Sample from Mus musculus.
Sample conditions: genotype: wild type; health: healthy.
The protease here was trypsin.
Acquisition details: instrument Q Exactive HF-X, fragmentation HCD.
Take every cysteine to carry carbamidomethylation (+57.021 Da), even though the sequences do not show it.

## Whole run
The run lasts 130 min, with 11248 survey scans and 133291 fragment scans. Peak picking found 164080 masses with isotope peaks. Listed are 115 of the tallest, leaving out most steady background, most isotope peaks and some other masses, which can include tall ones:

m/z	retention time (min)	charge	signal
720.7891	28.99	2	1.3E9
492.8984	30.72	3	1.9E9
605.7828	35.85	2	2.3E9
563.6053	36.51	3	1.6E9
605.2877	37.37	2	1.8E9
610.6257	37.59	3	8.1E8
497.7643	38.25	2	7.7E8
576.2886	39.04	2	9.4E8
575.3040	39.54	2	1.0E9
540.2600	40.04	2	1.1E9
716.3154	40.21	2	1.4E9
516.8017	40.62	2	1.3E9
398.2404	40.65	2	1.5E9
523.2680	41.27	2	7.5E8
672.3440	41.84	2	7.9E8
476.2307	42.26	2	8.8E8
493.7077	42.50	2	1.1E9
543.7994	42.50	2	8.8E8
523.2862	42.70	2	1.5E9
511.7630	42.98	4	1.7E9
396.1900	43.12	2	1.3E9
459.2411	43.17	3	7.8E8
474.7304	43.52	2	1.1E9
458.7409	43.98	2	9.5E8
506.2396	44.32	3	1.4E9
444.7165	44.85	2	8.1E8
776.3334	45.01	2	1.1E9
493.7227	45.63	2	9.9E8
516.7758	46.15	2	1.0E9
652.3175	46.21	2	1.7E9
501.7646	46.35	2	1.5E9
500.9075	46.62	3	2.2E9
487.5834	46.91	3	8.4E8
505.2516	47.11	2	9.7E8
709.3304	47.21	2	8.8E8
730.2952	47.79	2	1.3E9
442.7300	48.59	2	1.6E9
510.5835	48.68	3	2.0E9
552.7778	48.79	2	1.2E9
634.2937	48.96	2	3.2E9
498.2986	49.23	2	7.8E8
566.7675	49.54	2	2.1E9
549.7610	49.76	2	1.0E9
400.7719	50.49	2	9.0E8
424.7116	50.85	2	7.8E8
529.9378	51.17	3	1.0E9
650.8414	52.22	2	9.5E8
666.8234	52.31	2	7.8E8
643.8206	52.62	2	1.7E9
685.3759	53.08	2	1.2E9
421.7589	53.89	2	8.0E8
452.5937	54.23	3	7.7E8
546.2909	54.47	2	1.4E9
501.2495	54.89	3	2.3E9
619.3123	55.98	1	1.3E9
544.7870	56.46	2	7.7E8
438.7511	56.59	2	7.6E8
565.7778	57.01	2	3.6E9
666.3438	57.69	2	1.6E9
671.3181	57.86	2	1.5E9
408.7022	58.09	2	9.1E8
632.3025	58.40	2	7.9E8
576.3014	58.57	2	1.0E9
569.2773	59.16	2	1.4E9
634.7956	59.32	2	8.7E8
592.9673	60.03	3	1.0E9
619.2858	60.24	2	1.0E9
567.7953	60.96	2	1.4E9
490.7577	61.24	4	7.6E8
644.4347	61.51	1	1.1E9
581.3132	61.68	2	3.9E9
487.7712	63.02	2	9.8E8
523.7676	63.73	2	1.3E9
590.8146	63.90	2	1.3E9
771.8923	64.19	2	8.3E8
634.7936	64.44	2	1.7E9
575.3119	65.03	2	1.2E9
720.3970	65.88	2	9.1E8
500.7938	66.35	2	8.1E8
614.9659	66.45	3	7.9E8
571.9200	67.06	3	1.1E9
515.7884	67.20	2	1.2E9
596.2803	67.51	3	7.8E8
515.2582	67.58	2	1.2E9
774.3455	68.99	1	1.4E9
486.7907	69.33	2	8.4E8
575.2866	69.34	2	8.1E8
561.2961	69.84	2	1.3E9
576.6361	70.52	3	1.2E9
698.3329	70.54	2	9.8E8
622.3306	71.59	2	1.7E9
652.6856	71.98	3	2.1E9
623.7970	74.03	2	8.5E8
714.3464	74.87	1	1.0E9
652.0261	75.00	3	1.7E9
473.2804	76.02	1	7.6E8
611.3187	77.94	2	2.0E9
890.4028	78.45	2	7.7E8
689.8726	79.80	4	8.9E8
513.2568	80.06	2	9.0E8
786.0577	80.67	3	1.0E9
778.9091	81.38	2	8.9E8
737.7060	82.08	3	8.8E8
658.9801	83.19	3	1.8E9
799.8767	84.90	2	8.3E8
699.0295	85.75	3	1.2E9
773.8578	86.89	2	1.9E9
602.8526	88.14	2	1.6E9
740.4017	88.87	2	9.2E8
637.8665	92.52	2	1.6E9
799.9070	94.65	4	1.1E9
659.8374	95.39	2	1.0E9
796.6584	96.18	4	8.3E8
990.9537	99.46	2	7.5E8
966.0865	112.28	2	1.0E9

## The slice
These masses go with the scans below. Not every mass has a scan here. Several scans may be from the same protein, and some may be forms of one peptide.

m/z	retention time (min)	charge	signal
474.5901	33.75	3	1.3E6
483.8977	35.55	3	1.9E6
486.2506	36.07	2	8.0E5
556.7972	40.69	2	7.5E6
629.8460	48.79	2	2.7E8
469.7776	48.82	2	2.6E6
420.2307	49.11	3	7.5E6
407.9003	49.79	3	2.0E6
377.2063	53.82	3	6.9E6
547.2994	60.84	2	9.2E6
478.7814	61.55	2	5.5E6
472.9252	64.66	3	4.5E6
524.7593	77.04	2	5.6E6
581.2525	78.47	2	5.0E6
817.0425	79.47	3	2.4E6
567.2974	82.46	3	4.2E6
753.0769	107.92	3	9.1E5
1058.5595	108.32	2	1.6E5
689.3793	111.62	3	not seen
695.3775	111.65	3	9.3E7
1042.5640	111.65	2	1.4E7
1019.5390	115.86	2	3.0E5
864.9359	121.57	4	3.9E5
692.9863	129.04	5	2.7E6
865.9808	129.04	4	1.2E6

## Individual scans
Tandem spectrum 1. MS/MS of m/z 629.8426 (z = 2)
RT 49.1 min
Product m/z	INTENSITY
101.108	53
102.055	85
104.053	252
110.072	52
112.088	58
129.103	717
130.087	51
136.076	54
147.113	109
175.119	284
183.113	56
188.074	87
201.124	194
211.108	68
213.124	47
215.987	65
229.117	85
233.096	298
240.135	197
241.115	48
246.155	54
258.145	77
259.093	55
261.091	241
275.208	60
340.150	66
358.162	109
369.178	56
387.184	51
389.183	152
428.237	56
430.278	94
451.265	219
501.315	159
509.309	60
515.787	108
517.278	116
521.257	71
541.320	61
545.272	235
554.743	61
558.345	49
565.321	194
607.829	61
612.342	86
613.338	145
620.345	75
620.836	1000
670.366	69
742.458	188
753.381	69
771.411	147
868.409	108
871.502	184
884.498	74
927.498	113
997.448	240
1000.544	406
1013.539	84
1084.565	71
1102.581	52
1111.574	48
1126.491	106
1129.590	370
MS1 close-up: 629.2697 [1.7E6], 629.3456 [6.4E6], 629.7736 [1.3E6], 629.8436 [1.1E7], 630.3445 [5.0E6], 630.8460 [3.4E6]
Interpretation: EVELTEINRR - 99%
Assigned peaks:
m/z 102.06: a1
m/z 112.09: Imm-R-NH3
m/z 175.12: y1
m/z 201.12: a2
m/z 211.11: b2-H2O
m/z 229.12: b2
m/z 340.15: b3-H2O
m/z 358.16: b3
m/z 428.24: y3-NH3
m/z 451.27: y7²⁺
m/z 515.79: y8²⁺
m/z 541.32: y4-NH3
m/z 558.35: y4
m/z 565.32: y9²⁺
m/z 620.84: precursor-H2O²⁺
m/z 670.37: y5-NH3
m/z 771.41: y6-NH3
m/z 884.50: y7-NH3
m/z 1013.54: y8-NH3
m/z 1084.57: b9
Likely also present: KEEELQAALAR, 2+, precursor 629.34. Ions: y2 246.16, b2 258.15, y4 430.28, y5 501.32, y7 742.46, y8 871.50, y9 1000.54, y10 1129.59

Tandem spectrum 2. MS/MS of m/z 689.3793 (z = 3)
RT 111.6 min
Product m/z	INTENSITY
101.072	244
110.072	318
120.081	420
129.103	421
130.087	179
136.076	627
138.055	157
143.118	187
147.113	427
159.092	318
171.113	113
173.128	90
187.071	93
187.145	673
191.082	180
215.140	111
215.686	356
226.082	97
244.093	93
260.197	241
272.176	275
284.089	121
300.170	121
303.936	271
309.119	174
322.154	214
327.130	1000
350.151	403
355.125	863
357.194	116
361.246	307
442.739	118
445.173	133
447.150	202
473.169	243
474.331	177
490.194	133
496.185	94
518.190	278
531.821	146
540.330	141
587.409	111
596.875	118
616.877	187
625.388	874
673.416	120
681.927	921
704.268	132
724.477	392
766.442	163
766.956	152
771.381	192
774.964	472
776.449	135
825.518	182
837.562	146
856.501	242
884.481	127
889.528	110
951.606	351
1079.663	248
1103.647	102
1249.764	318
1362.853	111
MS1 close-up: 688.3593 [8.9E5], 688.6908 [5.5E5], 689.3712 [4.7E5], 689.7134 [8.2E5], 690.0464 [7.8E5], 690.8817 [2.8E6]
Interpretation: ADGE[Dehydrated]YWLGLQNLHLLTLK - 85%
Assigned peaks:
m/z 101.07: Imm-Q
m/z 110.07: Imm-H
m/z 129.10: y1-H2O
m/z 130.09: y1-NH3
m/z 136.08: Imm-Y
m/z 143.12: int. LG-CO
m/z 147.11: y1
m/z 159.09: Imm-W
m/z 171.11: int. LG
m/z 187.07: b2
m/z 187.15: int. LT-CO
m/z 215.14: int. LT
m/z 226.08: b3-H2O
m/z 244.09: b3
m/z 260.20: y2
m/z 272.18: int. WL-CO
m/z 284.09: int. DGE[Dehydrated]
m/z 300.17: int. WL
m/z 322.15: int. YW-CO
m/z 327.13: a4
m/z 350.15: int. YW
m/z 355.13: b4
m/z 357.19: int. WLG
m/z 361.25: y3
m/z 447.15: int. DGE[Dehydrated]Y
m/z 474.33: y4
m/z 490.19: a5
m/z 518.19: b5
m/z 531.82: y9-NH3²⁺
m/z 540.33: y9²⁺
m/z 587.41: y5
m/z 596.88: y10²⁺
m/z 616.88: y11-NH3²⁺
m/z 625.39: y11²⁺
m/z 673.42: y12-NH3²⁺
m/z 681.93: y12²⁺
m/z 704.27: b6
m/z 724.48: y6
m/z 766.44: y13-NH3²⁺
m/z 774.96: y13²⁺
m/z 837.56: y7
m/z 856.50: y14²⁺
m/z 951.61: y8
m/z 1079.66: y9
m/z 1249.76: y11
m/z 1362.85: y12

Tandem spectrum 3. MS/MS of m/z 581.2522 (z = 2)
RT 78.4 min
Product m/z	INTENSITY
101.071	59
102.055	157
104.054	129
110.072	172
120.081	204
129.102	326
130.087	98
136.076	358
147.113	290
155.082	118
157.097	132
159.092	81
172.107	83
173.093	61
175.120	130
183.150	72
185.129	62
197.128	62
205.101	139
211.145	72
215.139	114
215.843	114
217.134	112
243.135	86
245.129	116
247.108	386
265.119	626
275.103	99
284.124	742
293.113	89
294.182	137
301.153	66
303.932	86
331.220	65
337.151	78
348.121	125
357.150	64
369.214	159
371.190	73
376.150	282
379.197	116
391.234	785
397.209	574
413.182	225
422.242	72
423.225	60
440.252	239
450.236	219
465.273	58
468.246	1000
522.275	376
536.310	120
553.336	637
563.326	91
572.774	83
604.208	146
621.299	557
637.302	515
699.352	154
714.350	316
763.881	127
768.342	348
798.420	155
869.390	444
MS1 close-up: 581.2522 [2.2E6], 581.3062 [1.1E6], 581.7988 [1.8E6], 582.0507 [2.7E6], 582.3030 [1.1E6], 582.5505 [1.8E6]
Interpretation: EYTMDMPFK - 99%
Assigned peaks:
m/z 102.06: a1
m/z 104.05: Imm-M
m/z 120.08: Imm-F
m/z 129.10: y1-H2O
m/z 130.09: y1-NH3
m/z 136.08: Imm-Y
m/z 147.11: y1
m/z 265.12: a2
m/z 275.10: b2-H2O
m/z 293.11: b2
m/z 294.18: y2
m/z 348.12: int. TMD
m/z 376.15: b3-H2O
m/z 391.23: y3
m/z 522.28: y4
m/z 637.30: y5
m/z 768.34: y6
m/z 869.39: y7

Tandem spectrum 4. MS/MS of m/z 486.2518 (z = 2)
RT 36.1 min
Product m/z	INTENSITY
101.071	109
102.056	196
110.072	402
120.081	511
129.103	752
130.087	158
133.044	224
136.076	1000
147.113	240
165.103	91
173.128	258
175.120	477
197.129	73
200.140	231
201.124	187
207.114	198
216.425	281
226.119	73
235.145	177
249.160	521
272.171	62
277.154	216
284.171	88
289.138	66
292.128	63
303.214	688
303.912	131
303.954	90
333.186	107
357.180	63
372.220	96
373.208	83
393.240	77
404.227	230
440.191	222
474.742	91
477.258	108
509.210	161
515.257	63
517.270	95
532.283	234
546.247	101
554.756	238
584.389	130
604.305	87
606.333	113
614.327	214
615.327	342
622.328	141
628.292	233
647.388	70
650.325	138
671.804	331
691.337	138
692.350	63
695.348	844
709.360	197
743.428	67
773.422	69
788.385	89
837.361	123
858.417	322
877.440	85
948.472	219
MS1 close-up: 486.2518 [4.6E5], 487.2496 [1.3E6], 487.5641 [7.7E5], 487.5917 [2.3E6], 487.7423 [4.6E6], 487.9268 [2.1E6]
Interpretation: IYYQAASR - 99%
Assigned peaks:
m/z 101.07: Imm-Q
m/z 136.08: Imm-Y
m/z 175.12: y1
m/z 249.16: a2
m/z 277.15: b2
m/z 333.19: y3
m/z 404.23: y4
m/z 515.26: y5-NH3
m/z 532.28: y5
m/z 692.35: b6-H2O
m/z 695.35: y6
m/z 858.42: y7

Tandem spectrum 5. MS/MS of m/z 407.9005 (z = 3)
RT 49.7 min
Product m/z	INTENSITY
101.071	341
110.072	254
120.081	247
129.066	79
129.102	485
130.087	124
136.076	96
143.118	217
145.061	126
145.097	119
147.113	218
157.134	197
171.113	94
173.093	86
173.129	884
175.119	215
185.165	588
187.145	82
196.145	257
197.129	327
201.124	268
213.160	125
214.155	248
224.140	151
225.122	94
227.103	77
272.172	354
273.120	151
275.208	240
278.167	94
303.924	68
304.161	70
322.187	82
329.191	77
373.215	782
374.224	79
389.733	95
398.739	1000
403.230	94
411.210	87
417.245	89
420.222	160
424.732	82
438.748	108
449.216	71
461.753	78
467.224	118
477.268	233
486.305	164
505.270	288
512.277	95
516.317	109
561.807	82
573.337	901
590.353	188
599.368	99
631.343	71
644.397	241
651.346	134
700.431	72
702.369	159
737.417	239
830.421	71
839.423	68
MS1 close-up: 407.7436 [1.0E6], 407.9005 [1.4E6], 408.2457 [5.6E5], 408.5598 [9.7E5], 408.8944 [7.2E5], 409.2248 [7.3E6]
Interpretation: VISGQFLSDKK - 99%
Assigned peaks:
m/z 101.07: Imm-Q
m/z 120.08: Imm-F
m/z 129.10: y1-H2O
m/z 130.09: y1-NH3
m/z 147.11: y1
m/z 185.17: a2
m/z 213.16: b2
m/z 273.12: int. SGQ
m/z 275.21: y2
m/z 424.73: y7-NH3²⁺
m/z 461.75: y8²⁺
m/z 477.27: y4
m/z 505.27: y9²⁺
m/z 561.81: y10²⁺
m/z 590.35: y5
m/z 737.42: y6

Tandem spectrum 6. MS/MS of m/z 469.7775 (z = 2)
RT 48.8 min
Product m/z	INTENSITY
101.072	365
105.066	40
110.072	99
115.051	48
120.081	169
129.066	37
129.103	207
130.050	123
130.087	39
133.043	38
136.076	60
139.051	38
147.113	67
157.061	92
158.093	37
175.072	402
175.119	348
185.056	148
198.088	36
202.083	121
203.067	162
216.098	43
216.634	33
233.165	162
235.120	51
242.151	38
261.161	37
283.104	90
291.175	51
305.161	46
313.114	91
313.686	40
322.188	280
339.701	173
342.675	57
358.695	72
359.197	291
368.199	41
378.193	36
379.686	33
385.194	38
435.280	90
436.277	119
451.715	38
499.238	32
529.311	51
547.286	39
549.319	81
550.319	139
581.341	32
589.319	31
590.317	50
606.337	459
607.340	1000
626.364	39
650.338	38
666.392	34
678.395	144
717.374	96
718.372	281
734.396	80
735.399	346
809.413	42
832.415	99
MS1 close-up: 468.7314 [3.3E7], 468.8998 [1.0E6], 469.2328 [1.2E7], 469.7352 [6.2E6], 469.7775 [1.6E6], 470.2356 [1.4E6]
Interpretation: LFPHVTPK - 85%
Assigned peaks:
m/z 110.07: Imm-H
m/z 120.08: Imm-F
m/z 129.10: y1-H2O
m/z 130.09: y1-NH3
m/z 147.11: y1
m/z 233.17: a2
m/z 261.16: b2
m/z 291.18: y5²⁺
m/z 339.70: y6²⁺
m/z 581.34: y5
m/z 678.40: y6

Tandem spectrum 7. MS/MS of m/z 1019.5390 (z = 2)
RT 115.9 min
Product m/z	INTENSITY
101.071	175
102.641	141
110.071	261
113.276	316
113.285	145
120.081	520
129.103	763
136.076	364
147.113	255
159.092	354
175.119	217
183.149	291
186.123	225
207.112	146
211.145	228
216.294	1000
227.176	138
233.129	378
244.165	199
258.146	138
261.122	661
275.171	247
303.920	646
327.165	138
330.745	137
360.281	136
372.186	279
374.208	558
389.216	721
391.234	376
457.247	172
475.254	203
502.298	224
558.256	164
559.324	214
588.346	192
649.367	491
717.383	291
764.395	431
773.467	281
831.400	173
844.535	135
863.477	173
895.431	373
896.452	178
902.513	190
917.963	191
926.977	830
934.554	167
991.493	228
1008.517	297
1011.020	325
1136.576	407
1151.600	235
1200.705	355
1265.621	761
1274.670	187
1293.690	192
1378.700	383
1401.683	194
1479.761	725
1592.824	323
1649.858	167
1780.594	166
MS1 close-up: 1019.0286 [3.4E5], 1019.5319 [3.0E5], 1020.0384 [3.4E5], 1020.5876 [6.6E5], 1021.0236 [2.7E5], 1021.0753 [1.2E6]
Interpretation: GKPYLTLEQLMDFINQK - 99%
Assigned peaks:
m/z 101.07: Imm-Q
m/z 120.08: Imm-F
m/z 129.10: y1-H2O
m/z 136.08: Imm-Y
m/z 147.11: y1
m/z 186.12: b2
m/z 233.13: int. PY-CO
m/z 258.15: y2-NH3
m/z 261.12: int. PY
m/z 275.17: y2
m/z 372.19: y3-NH3
m/z 374.21: int. PYL
m/z 389.22: y3
m/z 475.25: int. PYLT
m/z 502.30: y4
m/z 559.32: b5
m/z 649.37: y5
m/z 717.38: int. PYLTLE
m/z 764.40: y6
m/z 895.43: y7
m/z 917.96: y15-H2O²⁺
m/z 926.98: y15²⁺
m/z 991.49: y8-NH3
m/z 1008.52: y8
m/z 1011.02: precursor-NH3²⁺
m/z 1136.58: y9
m/z 1265.62: y10
m/z 1274.67: b11
m/z 1378.70: y11
m/z 1479.76: y12
m/z 1592.82: y13
m/z 1649.86: b14

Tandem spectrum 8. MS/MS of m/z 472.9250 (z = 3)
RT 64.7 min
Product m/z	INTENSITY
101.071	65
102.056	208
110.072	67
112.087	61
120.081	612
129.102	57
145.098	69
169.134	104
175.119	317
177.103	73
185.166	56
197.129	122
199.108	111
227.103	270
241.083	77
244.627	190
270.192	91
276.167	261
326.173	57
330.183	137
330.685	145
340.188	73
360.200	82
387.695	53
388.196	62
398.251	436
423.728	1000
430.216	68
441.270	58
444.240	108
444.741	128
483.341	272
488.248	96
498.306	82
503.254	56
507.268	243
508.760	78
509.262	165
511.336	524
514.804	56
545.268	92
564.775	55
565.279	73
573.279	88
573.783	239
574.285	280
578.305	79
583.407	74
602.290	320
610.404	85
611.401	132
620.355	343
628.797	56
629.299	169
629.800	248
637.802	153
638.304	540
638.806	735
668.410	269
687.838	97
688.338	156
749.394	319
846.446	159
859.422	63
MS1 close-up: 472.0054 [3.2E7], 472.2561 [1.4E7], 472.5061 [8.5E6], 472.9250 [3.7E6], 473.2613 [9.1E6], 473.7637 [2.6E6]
Interpretation: IREVLGFGGPDTR - 99%
Assigned peaks:
m/z 102.06: Imm-E
m/z 112.09: Imm-R-NH3
m/z 120.08: Imm-F
m/z 175.12: y1
m/z 244.63: y4²⁺
m/z 270.19: b2
m/z 276.17: y2
m/z 488.25: y4
m/z 498.31: b4
m/z 545.27: y5
m/z 602.29: y6
m/z 668.41: b6
Likely also present: VPELFANR, 2+, precursor 473.26. Ions: b2 197.13, b3 326.17, y3 360.20, y4 507.27, y5 620.36, y6 749.39, y7 846.45

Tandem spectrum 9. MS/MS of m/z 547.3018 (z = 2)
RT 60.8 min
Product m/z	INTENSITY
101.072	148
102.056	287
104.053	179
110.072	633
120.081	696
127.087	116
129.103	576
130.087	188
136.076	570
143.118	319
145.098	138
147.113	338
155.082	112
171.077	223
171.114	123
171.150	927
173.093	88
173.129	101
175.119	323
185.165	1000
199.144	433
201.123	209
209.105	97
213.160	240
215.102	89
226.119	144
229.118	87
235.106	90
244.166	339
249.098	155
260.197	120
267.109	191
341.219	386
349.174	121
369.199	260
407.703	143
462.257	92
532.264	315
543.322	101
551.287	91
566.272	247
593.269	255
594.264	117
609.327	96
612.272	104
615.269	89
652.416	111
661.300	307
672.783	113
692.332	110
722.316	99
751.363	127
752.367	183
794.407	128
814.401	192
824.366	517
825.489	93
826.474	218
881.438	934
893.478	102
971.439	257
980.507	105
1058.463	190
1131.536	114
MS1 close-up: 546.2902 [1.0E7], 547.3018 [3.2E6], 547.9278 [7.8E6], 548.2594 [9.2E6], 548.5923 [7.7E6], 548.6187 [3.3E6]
Relative to scan 5, the neutral mass is about 128.09 Da lighter. Shared peaks include that scan's b2 and y1. Moved by the same mass: scan 5's y4 to 349.17 (y3 here), y5 to 462.26 (y4 here), y6 to 609.33 (y5 here).
Interpretation: VISGQFLSDK - 90%
Assigned peaks:
m/z 101.07: Imm-Q
m/z 120.08: Imm-F
m/z 129.10: y1-H2O
m/z 130.09: y1-NH3
m/z 147.11: y1
m/z 185.17: a2
m/z 213.16: b2
m/z 349.17: y3
m/z 369.20: y6²⁺
m/z 462.26: y4
m/z 609.33: y5
m/z 794.41: y7
m/z 881.44: y8

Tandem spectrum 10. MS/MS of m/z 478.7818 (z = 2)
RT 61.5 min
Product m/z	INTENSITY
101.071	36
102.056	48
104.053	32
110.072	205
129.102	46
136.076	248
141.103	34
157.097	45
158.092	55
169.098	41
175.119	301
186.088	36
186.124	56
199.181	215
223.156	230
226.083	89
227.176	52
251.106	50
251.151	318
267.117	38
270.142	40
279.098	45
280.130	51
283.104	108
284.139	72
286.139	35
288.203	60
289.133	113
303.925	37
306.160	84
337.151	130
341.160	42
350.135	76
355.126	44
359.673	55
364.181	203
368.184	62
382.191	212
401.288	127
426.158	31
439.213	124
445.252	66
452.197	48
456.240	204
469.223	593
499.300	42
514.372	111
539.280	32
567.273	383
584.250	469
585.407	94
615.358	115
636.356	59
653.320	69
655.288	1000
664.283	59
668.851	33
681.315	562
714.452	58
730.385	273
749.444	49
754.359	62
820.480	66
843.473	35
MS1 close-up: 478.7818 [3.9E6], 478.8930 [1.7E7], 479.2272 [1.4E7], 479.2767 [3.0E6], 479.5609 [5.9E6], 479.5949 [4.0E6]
Interpretation: LLDGLAQAR - 90%
Assigned peaks:
m/z 101.07: Imm-Q
m/z 158.09: y1-NH3
m/z 175.12: y1
m/z 199.18: a2
m/z 227.18: b2
m/z 445.25: y4
m/z 615.36: y6
m/z 730.39: y7
m/z 843.47: y8
Likely also present: HIMGQNVADYMR, 3+, precursor 478.89. Ions: b2 251.15, y2 306.16, b3 382.19, b4 439.21, y3 469.22, b5 567.27, y4 584.25, y5 655.29, b6 681.32, y6 754.36

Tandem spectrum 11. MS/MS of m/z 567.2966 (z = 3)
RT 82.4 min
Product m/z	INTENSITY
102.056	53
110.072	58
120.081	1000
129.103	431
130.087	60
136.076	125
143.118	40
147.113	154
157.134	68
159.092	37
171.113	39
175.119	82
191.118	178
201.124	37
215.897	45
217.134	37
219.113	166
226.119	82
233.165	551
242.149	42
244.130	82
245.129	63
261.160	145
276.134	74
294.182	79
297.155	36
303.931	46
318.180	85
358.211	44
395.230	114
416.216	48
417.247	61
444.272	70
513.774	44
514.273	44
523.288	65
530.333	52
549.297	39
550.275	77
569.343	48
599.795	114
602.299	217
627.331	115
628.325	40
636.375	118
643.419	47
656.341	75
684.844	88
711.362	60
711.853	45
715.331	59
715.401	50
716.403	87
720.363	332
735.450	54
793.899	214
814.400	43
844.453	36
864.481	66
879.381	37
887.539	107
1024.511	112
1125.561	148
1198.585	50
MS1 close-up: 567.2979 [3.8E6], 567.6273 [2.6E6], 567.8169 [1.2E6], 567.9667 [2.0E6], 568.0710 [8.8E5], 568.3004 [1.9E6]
Interpretation: LFADKTCEVLQTFK - 99%
Assigned peaks:
m/z 102.06: Imm-E
m/z 120.08: Imm-F
m/z 129.10: y1-H2O
m/z 130.09: y1-NH3
m/z 147.11: y1
m/z 191.12: int. FA-CO
m/z 219.11: int. FA
m/z 233.17: a2
m/z 242.15: int. LQ
m/z 244.13: int. DK
m/z 261.16: b2
m/z 294.18: y2
m/z 395.23: y3
m/z 416.22: int. ADKT
m/z 523.29: y4
m/z 627.33: y10²⁺
m/z 636.38: y5
m/z 684.84: y11²⁺
m/z 711.36: y12-H2O²⁺
m/z 711.85: y12-NH3²⁺
m/z 720.36: y12²⁺
m/z 793.90: y13²⁺
m/z 864.48: y7
m/z 1024.51: y8
m/z 1125.56: y9

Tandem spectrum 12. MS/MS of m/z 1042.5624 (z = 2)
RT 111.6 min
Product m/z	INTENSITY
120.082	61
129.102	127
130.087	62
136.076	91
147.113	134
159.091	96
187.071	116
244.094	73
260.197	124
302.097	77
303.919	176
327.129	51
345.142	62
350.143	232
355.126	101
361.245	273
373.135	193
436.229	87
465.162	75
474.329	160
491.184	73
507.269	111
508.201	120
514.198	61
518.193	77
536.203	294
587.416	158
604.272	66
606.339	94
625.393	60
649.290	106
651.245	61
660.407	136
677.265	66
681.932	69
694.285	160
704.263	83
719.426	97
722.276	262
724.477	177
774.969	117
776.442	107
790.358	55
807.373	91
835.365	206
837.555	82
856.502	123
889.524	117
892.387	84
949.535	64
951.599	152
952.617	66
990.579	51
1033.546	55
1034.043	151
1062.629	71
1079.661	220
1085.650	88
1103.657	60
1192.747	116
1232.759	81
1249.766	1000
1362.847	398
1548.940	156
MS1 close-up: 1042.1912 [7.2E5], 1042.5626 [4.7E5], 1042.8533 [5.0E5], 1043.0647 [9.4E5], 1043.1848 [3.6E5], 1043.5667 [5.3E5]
Relative to scan 2, this peptide measures about 17.99 Da heavier. The peaks in common include that scan's y8, y9, y11, y11²⁺, y12, y12²⁺, y13²⁺ and y14²⁺. Moved by the same mass: scan 2's b6 to 722.28.
Interpretation: ADGEYWLGLQNLHLLTLK - 99%
Assigned peaks:
m/z 129.10: y1-H2O
m/z 130.09: y1-NH3
m/z 136.08: Imm-Y
m/z 147.11: y1
m/z 159.09: Imm-W
m/z 187.07: b2
m/z 244.09: b3
m/z 260.20: y2
m/z 302.10: int. DGE
m/z 345.14: a4
m/z 355.13: b4-H2O
m/z 361.25: y3
m/z 373.14: b4
m/z 465.16: int. DGEY
m/z 474.33: y4
m/z 518.19: b5-H2O
m/z 536.20: b5
m/z 587.42: y5
m/z 625.39: y11²⁺
m/z 681.93: y12²⁺
m/z 694.29: a6
m/z 704.26: b6-H2O
m/z 722.28: b6
m/z 724.48: y6
m/z 774.97: y13²⁺
m/z 807.37: a7
m/z 835.37: b7
m/z 837.56: y7
m/z 856.50: y14²⁺
m/z 892.39: b8
m/z 949.54: y16²⁺
m/z 951.60: y8
m/z 1034.04: precursor-NH3²⁺
m/z 1062.63: y9-NH3
m/z 1079.66: y9
m/z 1192.75: y10
m/z 1249.77: y11
m/z 1362.85: y12
m/z 1548.94: y13
Likely also present: KITAFVPNDGCLNFIEENDEVLVAGFGR, 3+, precursor 1042.19. Ions: y4 436.23, y5 507.27, y6 606.34, b6 660.41, y7 719.43

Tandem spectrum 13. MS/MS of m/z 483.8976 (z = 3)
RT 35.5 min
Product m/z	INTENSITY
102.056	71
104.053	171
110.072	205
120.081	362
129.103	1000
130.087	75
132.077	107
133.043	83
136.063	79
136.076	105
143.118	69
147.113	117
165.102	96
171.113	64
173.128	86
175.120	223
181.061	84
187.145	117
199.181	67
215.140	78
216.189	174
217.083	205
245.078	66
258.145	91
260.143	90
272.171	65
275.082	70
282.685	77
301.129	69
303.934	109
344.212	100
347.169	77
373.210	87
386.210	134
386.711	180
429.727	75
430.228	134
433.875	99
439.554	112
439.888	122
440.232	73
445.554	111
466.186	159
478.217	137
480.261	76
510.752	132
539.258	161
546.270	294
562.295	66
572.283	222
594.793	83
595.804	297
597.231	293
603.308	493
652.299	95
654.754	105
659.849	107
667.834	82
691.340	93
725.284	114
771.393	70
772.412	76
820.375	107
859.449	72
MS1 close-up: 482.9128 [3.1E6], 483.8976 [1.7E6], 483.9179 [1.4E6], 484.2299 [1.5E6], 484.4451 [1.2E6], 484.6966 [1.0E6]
Interpretation: DEKRPVQMMCR - 99%
Assigned peaks:
m/z 102.06: Imm-E
m/z 104.05: Imm-M
m/z 133.04: Imm-C(cam)
m/z 175.12: y1
m/z 217.08: a2
m/z 245.08: b2
m/z 445.55: y10³⁺
m/z 466.19: y3
m/z 478.22: precursor-NH3³⁺
m/z 539.26: y8²⁺
m/z 594.79: y9-NH3²⁺
m/z 597.23: y4
m/z 603.31: y9²⁺
m/z 667.83: y10²⁺
m/z 725.28: y5

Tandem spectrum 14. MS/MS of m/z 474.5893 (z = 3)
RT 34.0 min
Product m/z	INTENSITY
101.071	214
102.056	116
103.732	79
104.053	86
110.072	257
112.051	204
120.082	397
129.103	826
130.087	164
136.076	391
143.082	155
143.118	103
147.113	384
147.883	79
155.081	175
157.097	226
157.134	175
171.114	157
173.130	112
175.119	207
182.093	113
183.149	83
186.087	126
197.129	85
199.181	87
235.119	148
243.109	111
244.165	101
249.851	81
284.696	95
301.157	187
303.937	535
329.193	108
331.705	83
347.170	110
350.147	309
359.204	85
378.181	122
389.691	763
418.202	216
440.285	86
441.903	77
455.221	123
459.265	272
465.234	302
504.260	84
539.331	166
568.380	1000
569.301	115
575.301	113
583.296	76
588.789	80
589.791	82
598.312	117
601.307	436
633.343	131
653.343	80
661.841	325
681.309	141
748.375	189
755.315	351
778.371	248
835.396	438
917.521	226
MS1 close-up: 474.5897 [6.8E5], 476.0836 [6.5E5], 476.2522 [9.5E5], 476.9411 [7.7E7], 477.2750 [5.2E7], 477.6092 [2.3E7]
Interpretation: VGQGYPHDPPKVK - 99%
Assigned peaks:
m/z 101.07: Imm-Q
m/z 110.07: Imm-H
m/z 129.10: a2
m/z 130.09: y1-NH3
m/z 136.08: Imm-Y
m/z 147.11: y1
m/z 157.10: b2
m/z 243.11: int. GQG
m/z 284.70: y5²⁺
m/z 350.15: int. PHD
m/z 459.27: y8²⁺
m/z 568.38: y5
m/z 569.30: y10²⁺
m/z 588.79: b11²⁺
m/z 633.34: y11²⁺
m/z 653.34: y12-NH3²⁺
m/z 661.84: y12²⁺
m/z 917.52: y8

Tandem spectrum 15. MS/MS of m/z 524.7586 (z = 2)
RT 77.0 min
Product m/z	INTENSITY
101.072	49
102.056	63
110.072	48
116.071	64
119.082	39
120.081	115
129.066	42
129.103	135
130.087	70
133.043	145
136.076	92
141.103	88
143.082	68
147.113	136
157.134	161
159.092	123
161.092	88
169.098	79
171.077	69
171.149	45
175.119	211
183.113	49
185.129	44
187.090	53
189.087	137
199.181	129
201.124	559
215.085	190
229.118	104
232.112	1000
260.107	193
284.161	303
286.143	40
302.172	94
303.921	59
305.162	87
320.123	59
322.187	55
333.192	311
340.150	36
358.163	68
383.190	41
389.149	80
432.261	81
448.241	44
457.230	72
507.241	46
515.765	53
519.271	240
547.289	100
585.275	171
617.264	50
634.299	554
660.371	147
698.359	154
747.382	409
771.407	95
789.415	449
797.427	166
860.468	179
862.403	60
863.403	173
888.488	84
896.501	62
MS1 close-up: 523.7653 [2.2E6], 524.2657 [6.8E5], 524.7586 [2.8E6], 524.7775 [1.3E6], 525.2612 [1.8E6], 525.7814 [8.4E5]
Interpretation: CVELDVWK - 99%
Assigned peaks:
m/z 102.06: Imm-E
m/z 129.10: y1-H2O
m/z 130.09: y1-NH3
m/z 133.04: a1
m/z 147.11: y1
m/z 159.09: Imm-W
m/z 232.11: a2
m/z 260.11: b2
m/z 333.19: y2
m/z 340.15: int. ELD-H2O
m/z 358.16: int. ELD
m/z 389.15: b3
m/z 432.26: y3
m/z 457.23: int. VELD
m/z 547.29: y4
m/z 617.26: b5
m/z 660.37: y5
m/z 771.41: y6-H2O
m/z 789.42: y6
m/z 888.49: y7
Likely also present: STLIDALCR, 2+, precursor 524.78. Ions: y1 175.12, b2 189.09, b3 302.17, y4 519.27, y5 634.30, y6 747.38, y7 860.47

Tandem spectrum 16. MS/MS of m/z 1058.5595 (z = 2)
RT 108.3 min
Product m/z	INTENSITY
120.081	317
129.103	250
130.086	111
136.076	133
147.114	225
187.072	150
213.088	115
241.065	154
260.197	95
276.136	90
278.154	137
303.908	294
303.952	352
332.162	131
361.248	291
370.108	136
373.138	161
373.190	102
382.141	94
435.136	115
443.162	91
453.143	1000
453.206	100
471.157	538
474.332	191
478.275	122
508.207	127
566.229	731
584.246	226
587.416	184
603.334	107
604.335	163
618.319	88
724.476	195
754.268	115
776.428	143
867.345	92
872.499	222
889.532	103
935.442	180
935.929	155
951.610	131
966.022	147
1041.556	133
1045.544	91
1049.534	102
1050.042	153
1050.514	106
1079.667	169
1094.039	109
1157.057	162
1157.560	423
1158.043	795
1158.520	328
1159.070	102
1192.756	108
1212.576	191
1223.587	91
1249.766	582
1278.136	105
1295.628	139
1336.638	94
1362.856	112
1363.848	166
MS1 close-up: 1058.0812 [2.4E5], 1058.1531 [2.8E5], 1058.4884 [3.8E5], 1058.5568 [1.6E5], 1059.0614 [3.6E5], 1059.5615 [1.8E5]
Against scan 12, the neutral mass is about 31.99 Da heavier. The peaks in common include that scan's y4, y5, y6, y8, y9, y10, y11 and y12. Moved by the same mass, divided by the ion's charge: scan 12's b6 to 754.27, b7 to 867.35, y14²⁺ to 872.50.
Interpretation: ADGEYW[Dioxidation]LGLQNLHLLTLK - 90%
Assigned peaks:
m/z 129.10: y1-H2O
m/z 130.09: y1-NH3
m/z 136.08: Imm-Y
m/z 147.11: y1
m/z 187.07: b2
m/z 260.20: y2
m/z 361.25: y3
m/z 373.14: b4
m/z 474.33: y4
m/z 587.42: y5
m/z 724.48: y6
m/z 754.27: b6
m/z 867.35: b7
m/z 872.50: y14²⁺
m/z 951.61: y8
m/z 1050.04: precursor-NH3²⁺
m/z 1079.67: y9
m/z 1192.76: y10
m/z 1249.77: y11
m/z 1362.86: y12
m/z 1363.85: y12+i

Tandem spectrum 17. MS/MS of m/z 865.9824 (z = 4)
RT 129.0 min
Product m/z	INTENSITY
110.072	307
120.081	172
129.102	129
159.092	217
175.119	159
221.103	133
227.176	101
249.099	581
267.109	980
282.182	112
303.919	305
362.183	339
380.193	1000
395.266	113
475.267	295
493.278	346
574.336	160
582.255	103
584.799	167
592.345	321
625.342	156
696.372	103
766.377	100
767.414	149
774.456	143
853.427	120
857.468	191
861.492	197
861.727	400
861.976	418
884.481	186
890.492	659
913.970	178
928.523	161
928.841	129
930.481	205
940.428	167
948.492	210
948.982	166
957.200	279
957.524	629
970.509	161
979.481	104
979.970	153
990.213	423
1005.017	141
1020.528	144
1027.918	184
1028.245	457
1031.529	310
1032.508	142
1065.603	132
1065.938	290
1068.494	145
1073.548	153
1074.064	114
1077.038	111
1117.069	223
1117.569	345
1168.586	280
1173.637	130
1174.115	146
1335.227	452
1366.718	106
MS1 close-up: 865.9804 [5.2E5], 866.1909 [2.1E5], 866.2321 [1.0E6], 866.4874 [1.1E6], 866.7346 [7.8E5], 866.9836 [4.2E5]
Interpretation: EHLLVSIPLLISHLEAESIVVHTYAAHALER - 99%
Assigned peaks:
m/z 110.07: Imm-H
m/z 175.12: y1
m/z 227.18: int. LL
m/z 249.10: b2-H2O
m/z 267.11: b2
m/z 362.18: b3-H2O
m/z 380.19: b3
m/z 475.27: b4-H2O
m/z 493.28: b4
m/z 574.34: b5-H2O
m/z 584.80: y10²⁺
m/z 592.35: b5
m/z 625.34: y5
m/z 696.37: y6
m/z 767.41: y7
m/z 774.46: b7-H2O
m/z 861.73: precursor-NH3⁴⁺
m/z 861.98: precursor-NH3⁴⁺+i
m/z 890.49: y24³⁺
m/z 930.48: y8
m/z 948.49: y17²⁺
m/z 957.20: y26³⁺
m/z 990.21: y27³⁺
m/z 1005.02: y18²⁺
m/z 1027.92: y28³⁺
m/z 1028.25: y28³⁺+i
m/z 1031.53: y9
m/z 1065.60: y29³⁺
m/z 1065.94: y29³⁺+i
m/z 1073.55: y19²⁺
m/z 1117.07: y20²⁺
m/z 1117.57: y20²⁺+i
m/z 1168.59: y10
m/z 1335.23: y24²⁺
m/z 1366.72: y12

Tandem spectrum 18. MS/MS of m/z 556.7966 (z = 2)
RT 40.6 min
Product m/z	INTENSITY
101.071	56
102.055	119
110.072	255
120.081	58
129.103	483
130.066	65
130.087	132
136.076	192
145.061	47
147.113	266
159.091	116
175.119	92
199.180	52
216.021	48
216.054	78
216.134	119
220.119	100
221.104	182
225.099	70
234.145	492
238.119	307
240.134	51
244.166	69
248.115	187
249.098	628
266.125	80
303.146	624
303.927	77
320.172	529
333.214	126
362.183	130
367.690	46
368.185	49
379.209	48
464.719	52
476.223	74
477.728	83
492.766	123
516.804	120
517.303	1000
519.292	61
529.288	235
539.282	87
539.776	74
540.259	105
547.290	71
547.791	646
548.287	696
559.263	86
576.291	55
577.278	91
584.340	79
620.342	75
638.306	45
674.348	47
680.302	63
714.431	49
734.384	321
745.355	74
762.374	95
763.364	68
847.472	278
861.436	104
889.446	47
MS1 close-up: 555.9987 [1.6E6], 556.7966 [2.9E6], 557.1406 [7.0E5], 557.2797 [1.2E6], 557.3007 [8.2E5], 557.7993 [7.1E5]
Interpretation: QHINTWVSK - 99%
Assigned peaks:
m/z 101.07: a1
m/z 110.07: Imm-H
m/z 129.10: y1-H2O
m/z 130.09: y1-NH3
m/z 147.11: y1
m/z 159.09: Imm-W
m/z 216.13: y2-H2O
m/z 234.15: y2
m/z 248.12: b2-H2O
m/z 249.10: b2-NH3
m/z 266.13: b2
m/z 333.21: y3
m/z 362.18: b3-NH3
m/z 379.21: b3
m/z 476.22: b4-NH3
m/z 492.77: y8²⁺
m/z 519.29: y4
m/z 547.79: precursor-H2O²⁺
m/z 548.29: precursor-NH3²⁺
m/z 576.29: b5-H2O
m/z 577.28: b5-NH3
m/z 620.34: y5
m/z 734.38: y6
m/z 762.37: b6-H2O
m/z 847.47: y7
m/z 861.44: b7-H2O

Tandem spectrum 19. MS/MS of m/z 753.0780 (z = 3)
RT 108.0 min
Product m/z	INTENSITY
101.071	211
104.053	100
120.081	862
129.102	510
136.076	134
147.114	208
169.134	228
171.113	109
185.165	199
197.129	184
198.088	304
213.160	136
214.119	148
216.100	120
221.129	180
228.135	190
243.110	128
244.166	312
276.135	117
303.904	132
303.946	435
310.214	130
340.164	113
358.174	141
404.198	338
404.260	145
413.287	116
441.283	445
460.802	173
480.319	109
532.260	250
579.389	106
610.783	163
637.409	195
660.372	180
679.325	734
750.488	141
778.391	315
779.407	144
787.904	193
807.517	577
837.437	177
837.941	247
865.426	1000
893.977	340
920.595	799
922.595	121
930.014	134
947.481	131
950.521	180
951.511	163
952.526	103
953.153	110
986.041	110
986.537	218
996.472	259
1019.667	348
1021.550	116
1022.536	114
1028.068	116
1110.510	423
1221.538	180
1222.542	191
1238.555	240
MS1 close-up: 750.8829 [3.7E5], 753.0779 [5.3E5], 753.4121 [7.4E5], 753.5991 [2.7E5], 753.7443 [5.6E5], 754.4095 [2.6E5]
Interpretation: KVNVPVLGLVQNMSVFQCPK - 99%
Assigned peaks:
m/z 101.07: Imm-Q
m/z 104.05: Imm-M
m/z 120.08: Imm-F
m/z 129.10: y1-H2O
m/z 147.11: y1
m/z 169.13: int. VP-CO
m/z 171.11: int. LG
m/z 185.17: int. VL-CO
m/z 197.13: int. VP
m/z 213.16: int. VL
m/z 214.12: int. VN
m/z 228.14: int. VQ
m/z 243.11: int. QN
m/z 244.17: y2
m/z 276.14: int. FQ
m/z 310.21: int. PVL
m/z 340.16: y5²⁺
m/z 404.20: y3
m/z 404.26: b8²⁺
m/z 413.29: a4
m/z 441.28: b4
m/z 460.80: b9²⁺
m/z 480.32: int. PVLGL
m/z 532.26: y4
m/z 579.39: int. PVLGLV
m/z 610.78: y10-H2O²⁺
m/z 637.41: b6
m/z 679.33: y5
m/z 750.49: b7
m/z 778.39: y6
m/z 807.52: b8
m/z 865.43: y7
m/z 920.60: b9
m/z 996.47: y8
m/z 1019.67: b10
m/z 1110.51: y9
m/z 1221.54: y10-NH3
m/z 1222.54: y10-NH3+i
m/z 1238.56: y10

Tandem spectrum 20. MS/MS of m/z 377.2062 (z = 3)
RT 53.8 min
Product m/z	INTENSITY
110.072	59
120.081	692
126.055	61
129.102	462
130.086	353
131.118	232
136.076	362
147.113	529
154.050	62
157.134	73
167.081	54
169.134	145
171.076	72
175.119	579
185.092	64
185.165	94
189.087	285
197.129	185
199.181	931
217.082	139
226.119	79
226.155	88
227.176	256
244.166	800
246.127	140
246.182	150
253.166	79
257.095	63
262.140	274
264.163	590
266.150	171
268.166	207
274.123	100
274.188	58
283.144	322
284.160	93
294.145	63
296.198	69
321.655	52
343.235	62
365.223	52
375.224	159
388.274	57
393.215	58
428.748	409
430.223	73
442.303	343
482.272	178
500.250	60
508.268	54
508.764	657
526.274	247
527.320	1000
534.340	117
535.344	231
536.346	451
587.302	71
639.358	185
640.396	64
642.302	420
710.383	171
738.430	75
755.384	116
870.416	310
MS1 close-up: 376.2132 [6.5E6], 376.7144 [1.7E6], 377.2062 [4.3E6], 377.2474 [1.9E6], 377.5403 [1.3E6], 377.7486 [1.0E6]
Interpretation: LCLRPDIDK - 99%
Assigned peaks:
m/z 129.10: y1-H2O
m/z 130.09: y1-NH3
m/z 147.11: y1
m/z 246.13: a2
m/z 262.14: y2
m/z 274.12: b2
m/z 375.22: y3
m/z 428.75: y7²⁺
m/z 430.22: int. CLR
m/z 482.27: int. LRPD
m/z 500.25: y8-NH3²⁺
m/z 508.76: y8²⁺
m/z 587.30: y5
m/z 755.38: b6

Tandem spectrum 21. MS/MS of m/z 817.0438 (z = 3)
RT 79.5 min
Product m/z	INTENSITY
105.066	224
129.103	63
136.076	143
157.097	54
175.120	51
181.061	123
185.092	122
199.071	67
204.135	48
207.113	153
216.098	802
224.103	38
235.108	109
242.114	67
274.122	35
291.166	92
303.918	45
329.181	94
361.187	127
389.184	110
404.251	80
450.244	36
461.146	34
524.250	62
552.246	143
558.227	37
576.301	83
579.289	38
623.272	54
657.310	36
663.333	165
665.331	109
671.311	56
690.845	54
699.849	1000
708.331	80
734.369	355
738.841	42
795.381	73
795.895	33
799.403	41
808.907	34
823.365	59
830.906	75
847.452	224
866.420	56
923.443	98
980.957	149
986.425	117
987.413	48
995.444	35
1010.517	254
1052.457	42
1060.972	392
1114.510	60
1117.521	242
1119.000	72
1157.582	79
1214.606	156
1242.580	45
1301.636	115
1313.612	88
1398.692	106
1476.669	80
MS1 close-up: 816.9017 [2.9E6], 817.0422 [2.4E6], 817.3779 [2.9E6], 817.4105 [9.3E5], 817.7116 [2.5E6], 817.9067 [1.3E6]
Interpretation: SQICDNAALYAQKYDEEFQR - 99%
Assigned peaks:
m/z 136.08: Imm-Y
m/z 175.12: y1
m/z 199.07: b2-NH3
m/z 216.10: b2
m/z 329.18: b3
m/z 450.24: y3
m/z 461.15: int. CDNA
m/z 579.29: y4
m/z 657.31: y10²⁺
m/z 708.33: y5
m/z 738.84: y11²⁺
m/z 795.38: y12²⁺
m/z 823.37: y6
m/z 830.91: y13²⁺
m/z 866.42: y14²⁺
m/z 923.44: y15²⁺
m/z 980.96: y16²⁺
m/z 986.43: y7
m/z 1052.46: y17-NH3²⁺
m/z 1060.97: y17²⁺
m/z 1114.51: y8
m/z 1117.52: y18²⁺
m/z 1242.58: y9
m/z 1313.61: y10
m/z 1476.67: y11
Likely also present: YAPSGFYIASGDISGK, 2+, precursor 816.90. Ions: y2 204.14, b2 235.11, y3 291.17, y4 404.25, y6 576.30, y7 663.33, y8 734.37, y9 847.45, y10 1010.52, y11 1157.58, y12 1214.61, y13 1301.64, y14 1398.69

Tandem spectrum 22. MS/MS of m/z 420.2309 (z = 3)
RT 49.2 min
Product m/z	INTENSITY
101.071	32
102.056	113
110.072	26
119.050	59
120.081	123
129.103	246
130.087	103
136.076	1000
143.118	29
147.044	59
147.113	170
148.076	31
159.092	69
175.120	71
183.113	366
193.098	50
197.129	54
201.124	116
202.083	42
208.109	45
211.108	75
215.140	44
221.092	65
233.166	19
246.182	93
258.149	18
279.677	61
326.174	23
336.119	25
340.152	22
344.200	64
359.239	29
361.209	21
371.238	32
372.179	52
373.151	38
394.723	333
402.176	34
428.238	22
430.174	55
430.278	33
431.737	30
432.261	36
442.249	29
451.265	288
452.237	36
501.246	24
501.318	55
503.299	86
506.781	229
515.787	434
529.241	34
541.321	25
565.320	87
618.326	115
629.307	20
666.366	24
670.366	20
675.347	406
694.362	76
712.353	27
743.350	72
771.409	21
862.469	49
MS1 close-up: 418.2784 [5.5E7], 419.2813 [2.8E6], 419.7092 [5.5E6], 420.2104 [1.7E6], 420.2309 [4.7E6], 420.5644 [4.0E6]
Same neutral mass as scan 1, at another charge and at about the same time. Shared peaks include that scan's y1, y7²⁺, y8²⁺ and y9²⁺.
Interpretation: EVELTEINRR - 99%
Assigned peaks:
m/z 102.06: a1
m/z 175.12: y1
m/z 201.12: a2
m/z 211.11: b2-H2O
m/z 279.68: y4²⁺
m/z 340.15: b3-H2O
m/z 344.20: y5²⁺
m/z 394.72: y6²⁺
m/z 428.24: y3-NH3
m/z 451.27: y7²⁺
m/z 506.78: y8-H2O²⁺
m/z 515.79: y8²⁺
m/z 541.32: y4-NH3
m/z 565.32: y9²⁺
m/z 670.37: y5-NH3
m/z 771.41: y6-NH3

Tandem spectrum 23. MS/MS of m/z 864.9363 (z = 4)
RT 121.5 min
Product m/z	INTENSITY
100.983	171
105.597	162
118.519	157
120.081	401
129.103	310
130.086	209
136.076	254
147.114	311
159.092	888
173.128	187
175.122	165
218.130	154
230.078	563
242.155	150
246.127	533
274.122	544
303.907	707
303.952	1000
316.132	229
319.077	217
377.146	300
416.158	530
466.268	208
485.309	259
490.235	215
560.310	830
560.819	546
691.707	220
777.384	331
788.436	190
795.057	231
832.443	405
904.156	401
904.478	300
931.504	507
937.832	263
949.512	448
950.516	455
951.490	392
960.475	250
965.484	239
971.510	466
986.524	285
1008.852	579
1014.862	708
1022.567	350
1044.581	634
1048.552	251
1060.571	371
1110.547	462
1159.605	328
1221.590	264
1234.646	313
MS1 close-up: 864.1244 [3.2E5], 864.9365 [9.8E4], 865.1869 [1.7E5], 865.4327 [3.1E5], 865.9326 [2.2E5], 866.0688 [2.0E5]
Interpretation: NDWETTIENFHVVETLADNAIIVYQTHKR - 90%
Assigned peaks:
m/z 120.08: Imm-F
m/z 136.08: Imm-Y
m/z 159.09: Imm-W
m/z 175.12: y1
m/z 230.08: b2
m/z 416.16: b3
m/z 466.27: y7²⁺
m/z 832.44: y6
m/z 904.16: y23³⁺
m/z 931.50: y7
m/z 937.83: y24³⁺
m/z 971.51: y25³⁺
m/z 1044.58: y8
m/z 1234.65: y21²⁺

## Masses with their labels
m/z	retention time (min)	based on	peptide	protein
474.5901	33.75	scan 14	VGQGYPHDPPKVK	Ube2m
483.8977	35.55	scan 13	DEKRPVQMMCR	Serpinb9
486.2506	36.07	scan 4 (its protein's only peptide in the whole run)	IYYQAASR	Ptprm (rests on one peptide)
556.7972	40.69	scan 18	QHINTWVSK	Serpinb9
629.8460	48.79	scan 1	EVELTEINRR	Plcb3
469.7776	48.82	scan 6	LFPHVTPK	Cert1
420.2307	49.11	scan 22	EVELTEINRR	Plcb3
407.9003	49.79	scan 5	VISGQFLSDKK	Plcb3
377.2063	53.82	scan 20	LCLRPDIDK	Plcb3
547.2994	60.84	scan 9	VISGQFLSDK	Plcb3
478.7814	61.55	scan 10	LLDGLAQAR	Plcb3
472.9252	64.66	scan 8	IREVLGFGGPDTR	Plcb3
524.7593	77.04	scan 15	CVELDVWK	Plcb3
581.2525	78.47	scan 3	EYTMDMPFK	Serpinb9
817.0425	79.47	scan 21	SQICDNAALYAQKYDEEFQR	Cse1l
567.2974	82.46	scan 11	LFADKTCEVLQTFK	Serpinb9
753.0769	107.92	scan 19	KVNVPVLGLVQNMSVFQCPK	Nubpl
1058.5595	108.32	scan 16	ADGEYW[Dioxidation]LGLQNLHLLTLK	Mfap4
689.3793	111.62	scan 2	ADGE[Dehydrated]YWLGLQNLHLLTLK	Mfap4
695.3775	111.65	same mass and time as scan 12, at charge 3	ADGEYWLGLQNLHLLTLK	Mfap4
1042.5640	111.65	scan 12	ADGEYWLGLQNLHLLTLK	Mfap4
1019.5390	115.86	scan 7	GKPYLTLEQLMDFINQK	Plcb3
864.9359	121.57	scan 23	NDWETTIENFHVVETLADNAIIVYQTHKR	Cert1
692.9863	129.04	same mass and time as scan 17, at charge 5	EHLLVSIPLLISHLEAESIVVHTYAAHALER	Cse1l
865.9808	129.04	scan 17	EHLLVSIPLLISHLEAESIVVHTYAAHALER	Cse1l

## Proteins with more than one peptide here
- Scans 1, 5, 7, 8, 9, 10, 15, 20 and 22: 8 peptides of 1-phosphatidylinositol 4,5-bisphosphate phosphodiesterase beta-3 (Plcb3, P51432). These scans cover residues 86-98, 220-228, 237-253, 360-367, 733-743, 993-1001 and 1118-1127 of its 1234 residues.
- Scans 3, 11, 13 and 18: 4 peptides of Leukocyte elastase inhibitor (Serpinb9, O08797). These scans cover residues 92-105, 130-138, 178-186 and 190-200 of its 374 residues.
- Scans 6 and 23: 2 peptides of Ceramide transfer protein (Cert1, Q9EQG9). These scans cover residues 227-234 and 469-497 of its 624 residues.
- Scans 17 and 21: 2 peptides of Exportin-2 (Cse1l, Q9ERK4). These scans cover residues 269-288 and 498-528 of its 971 residues.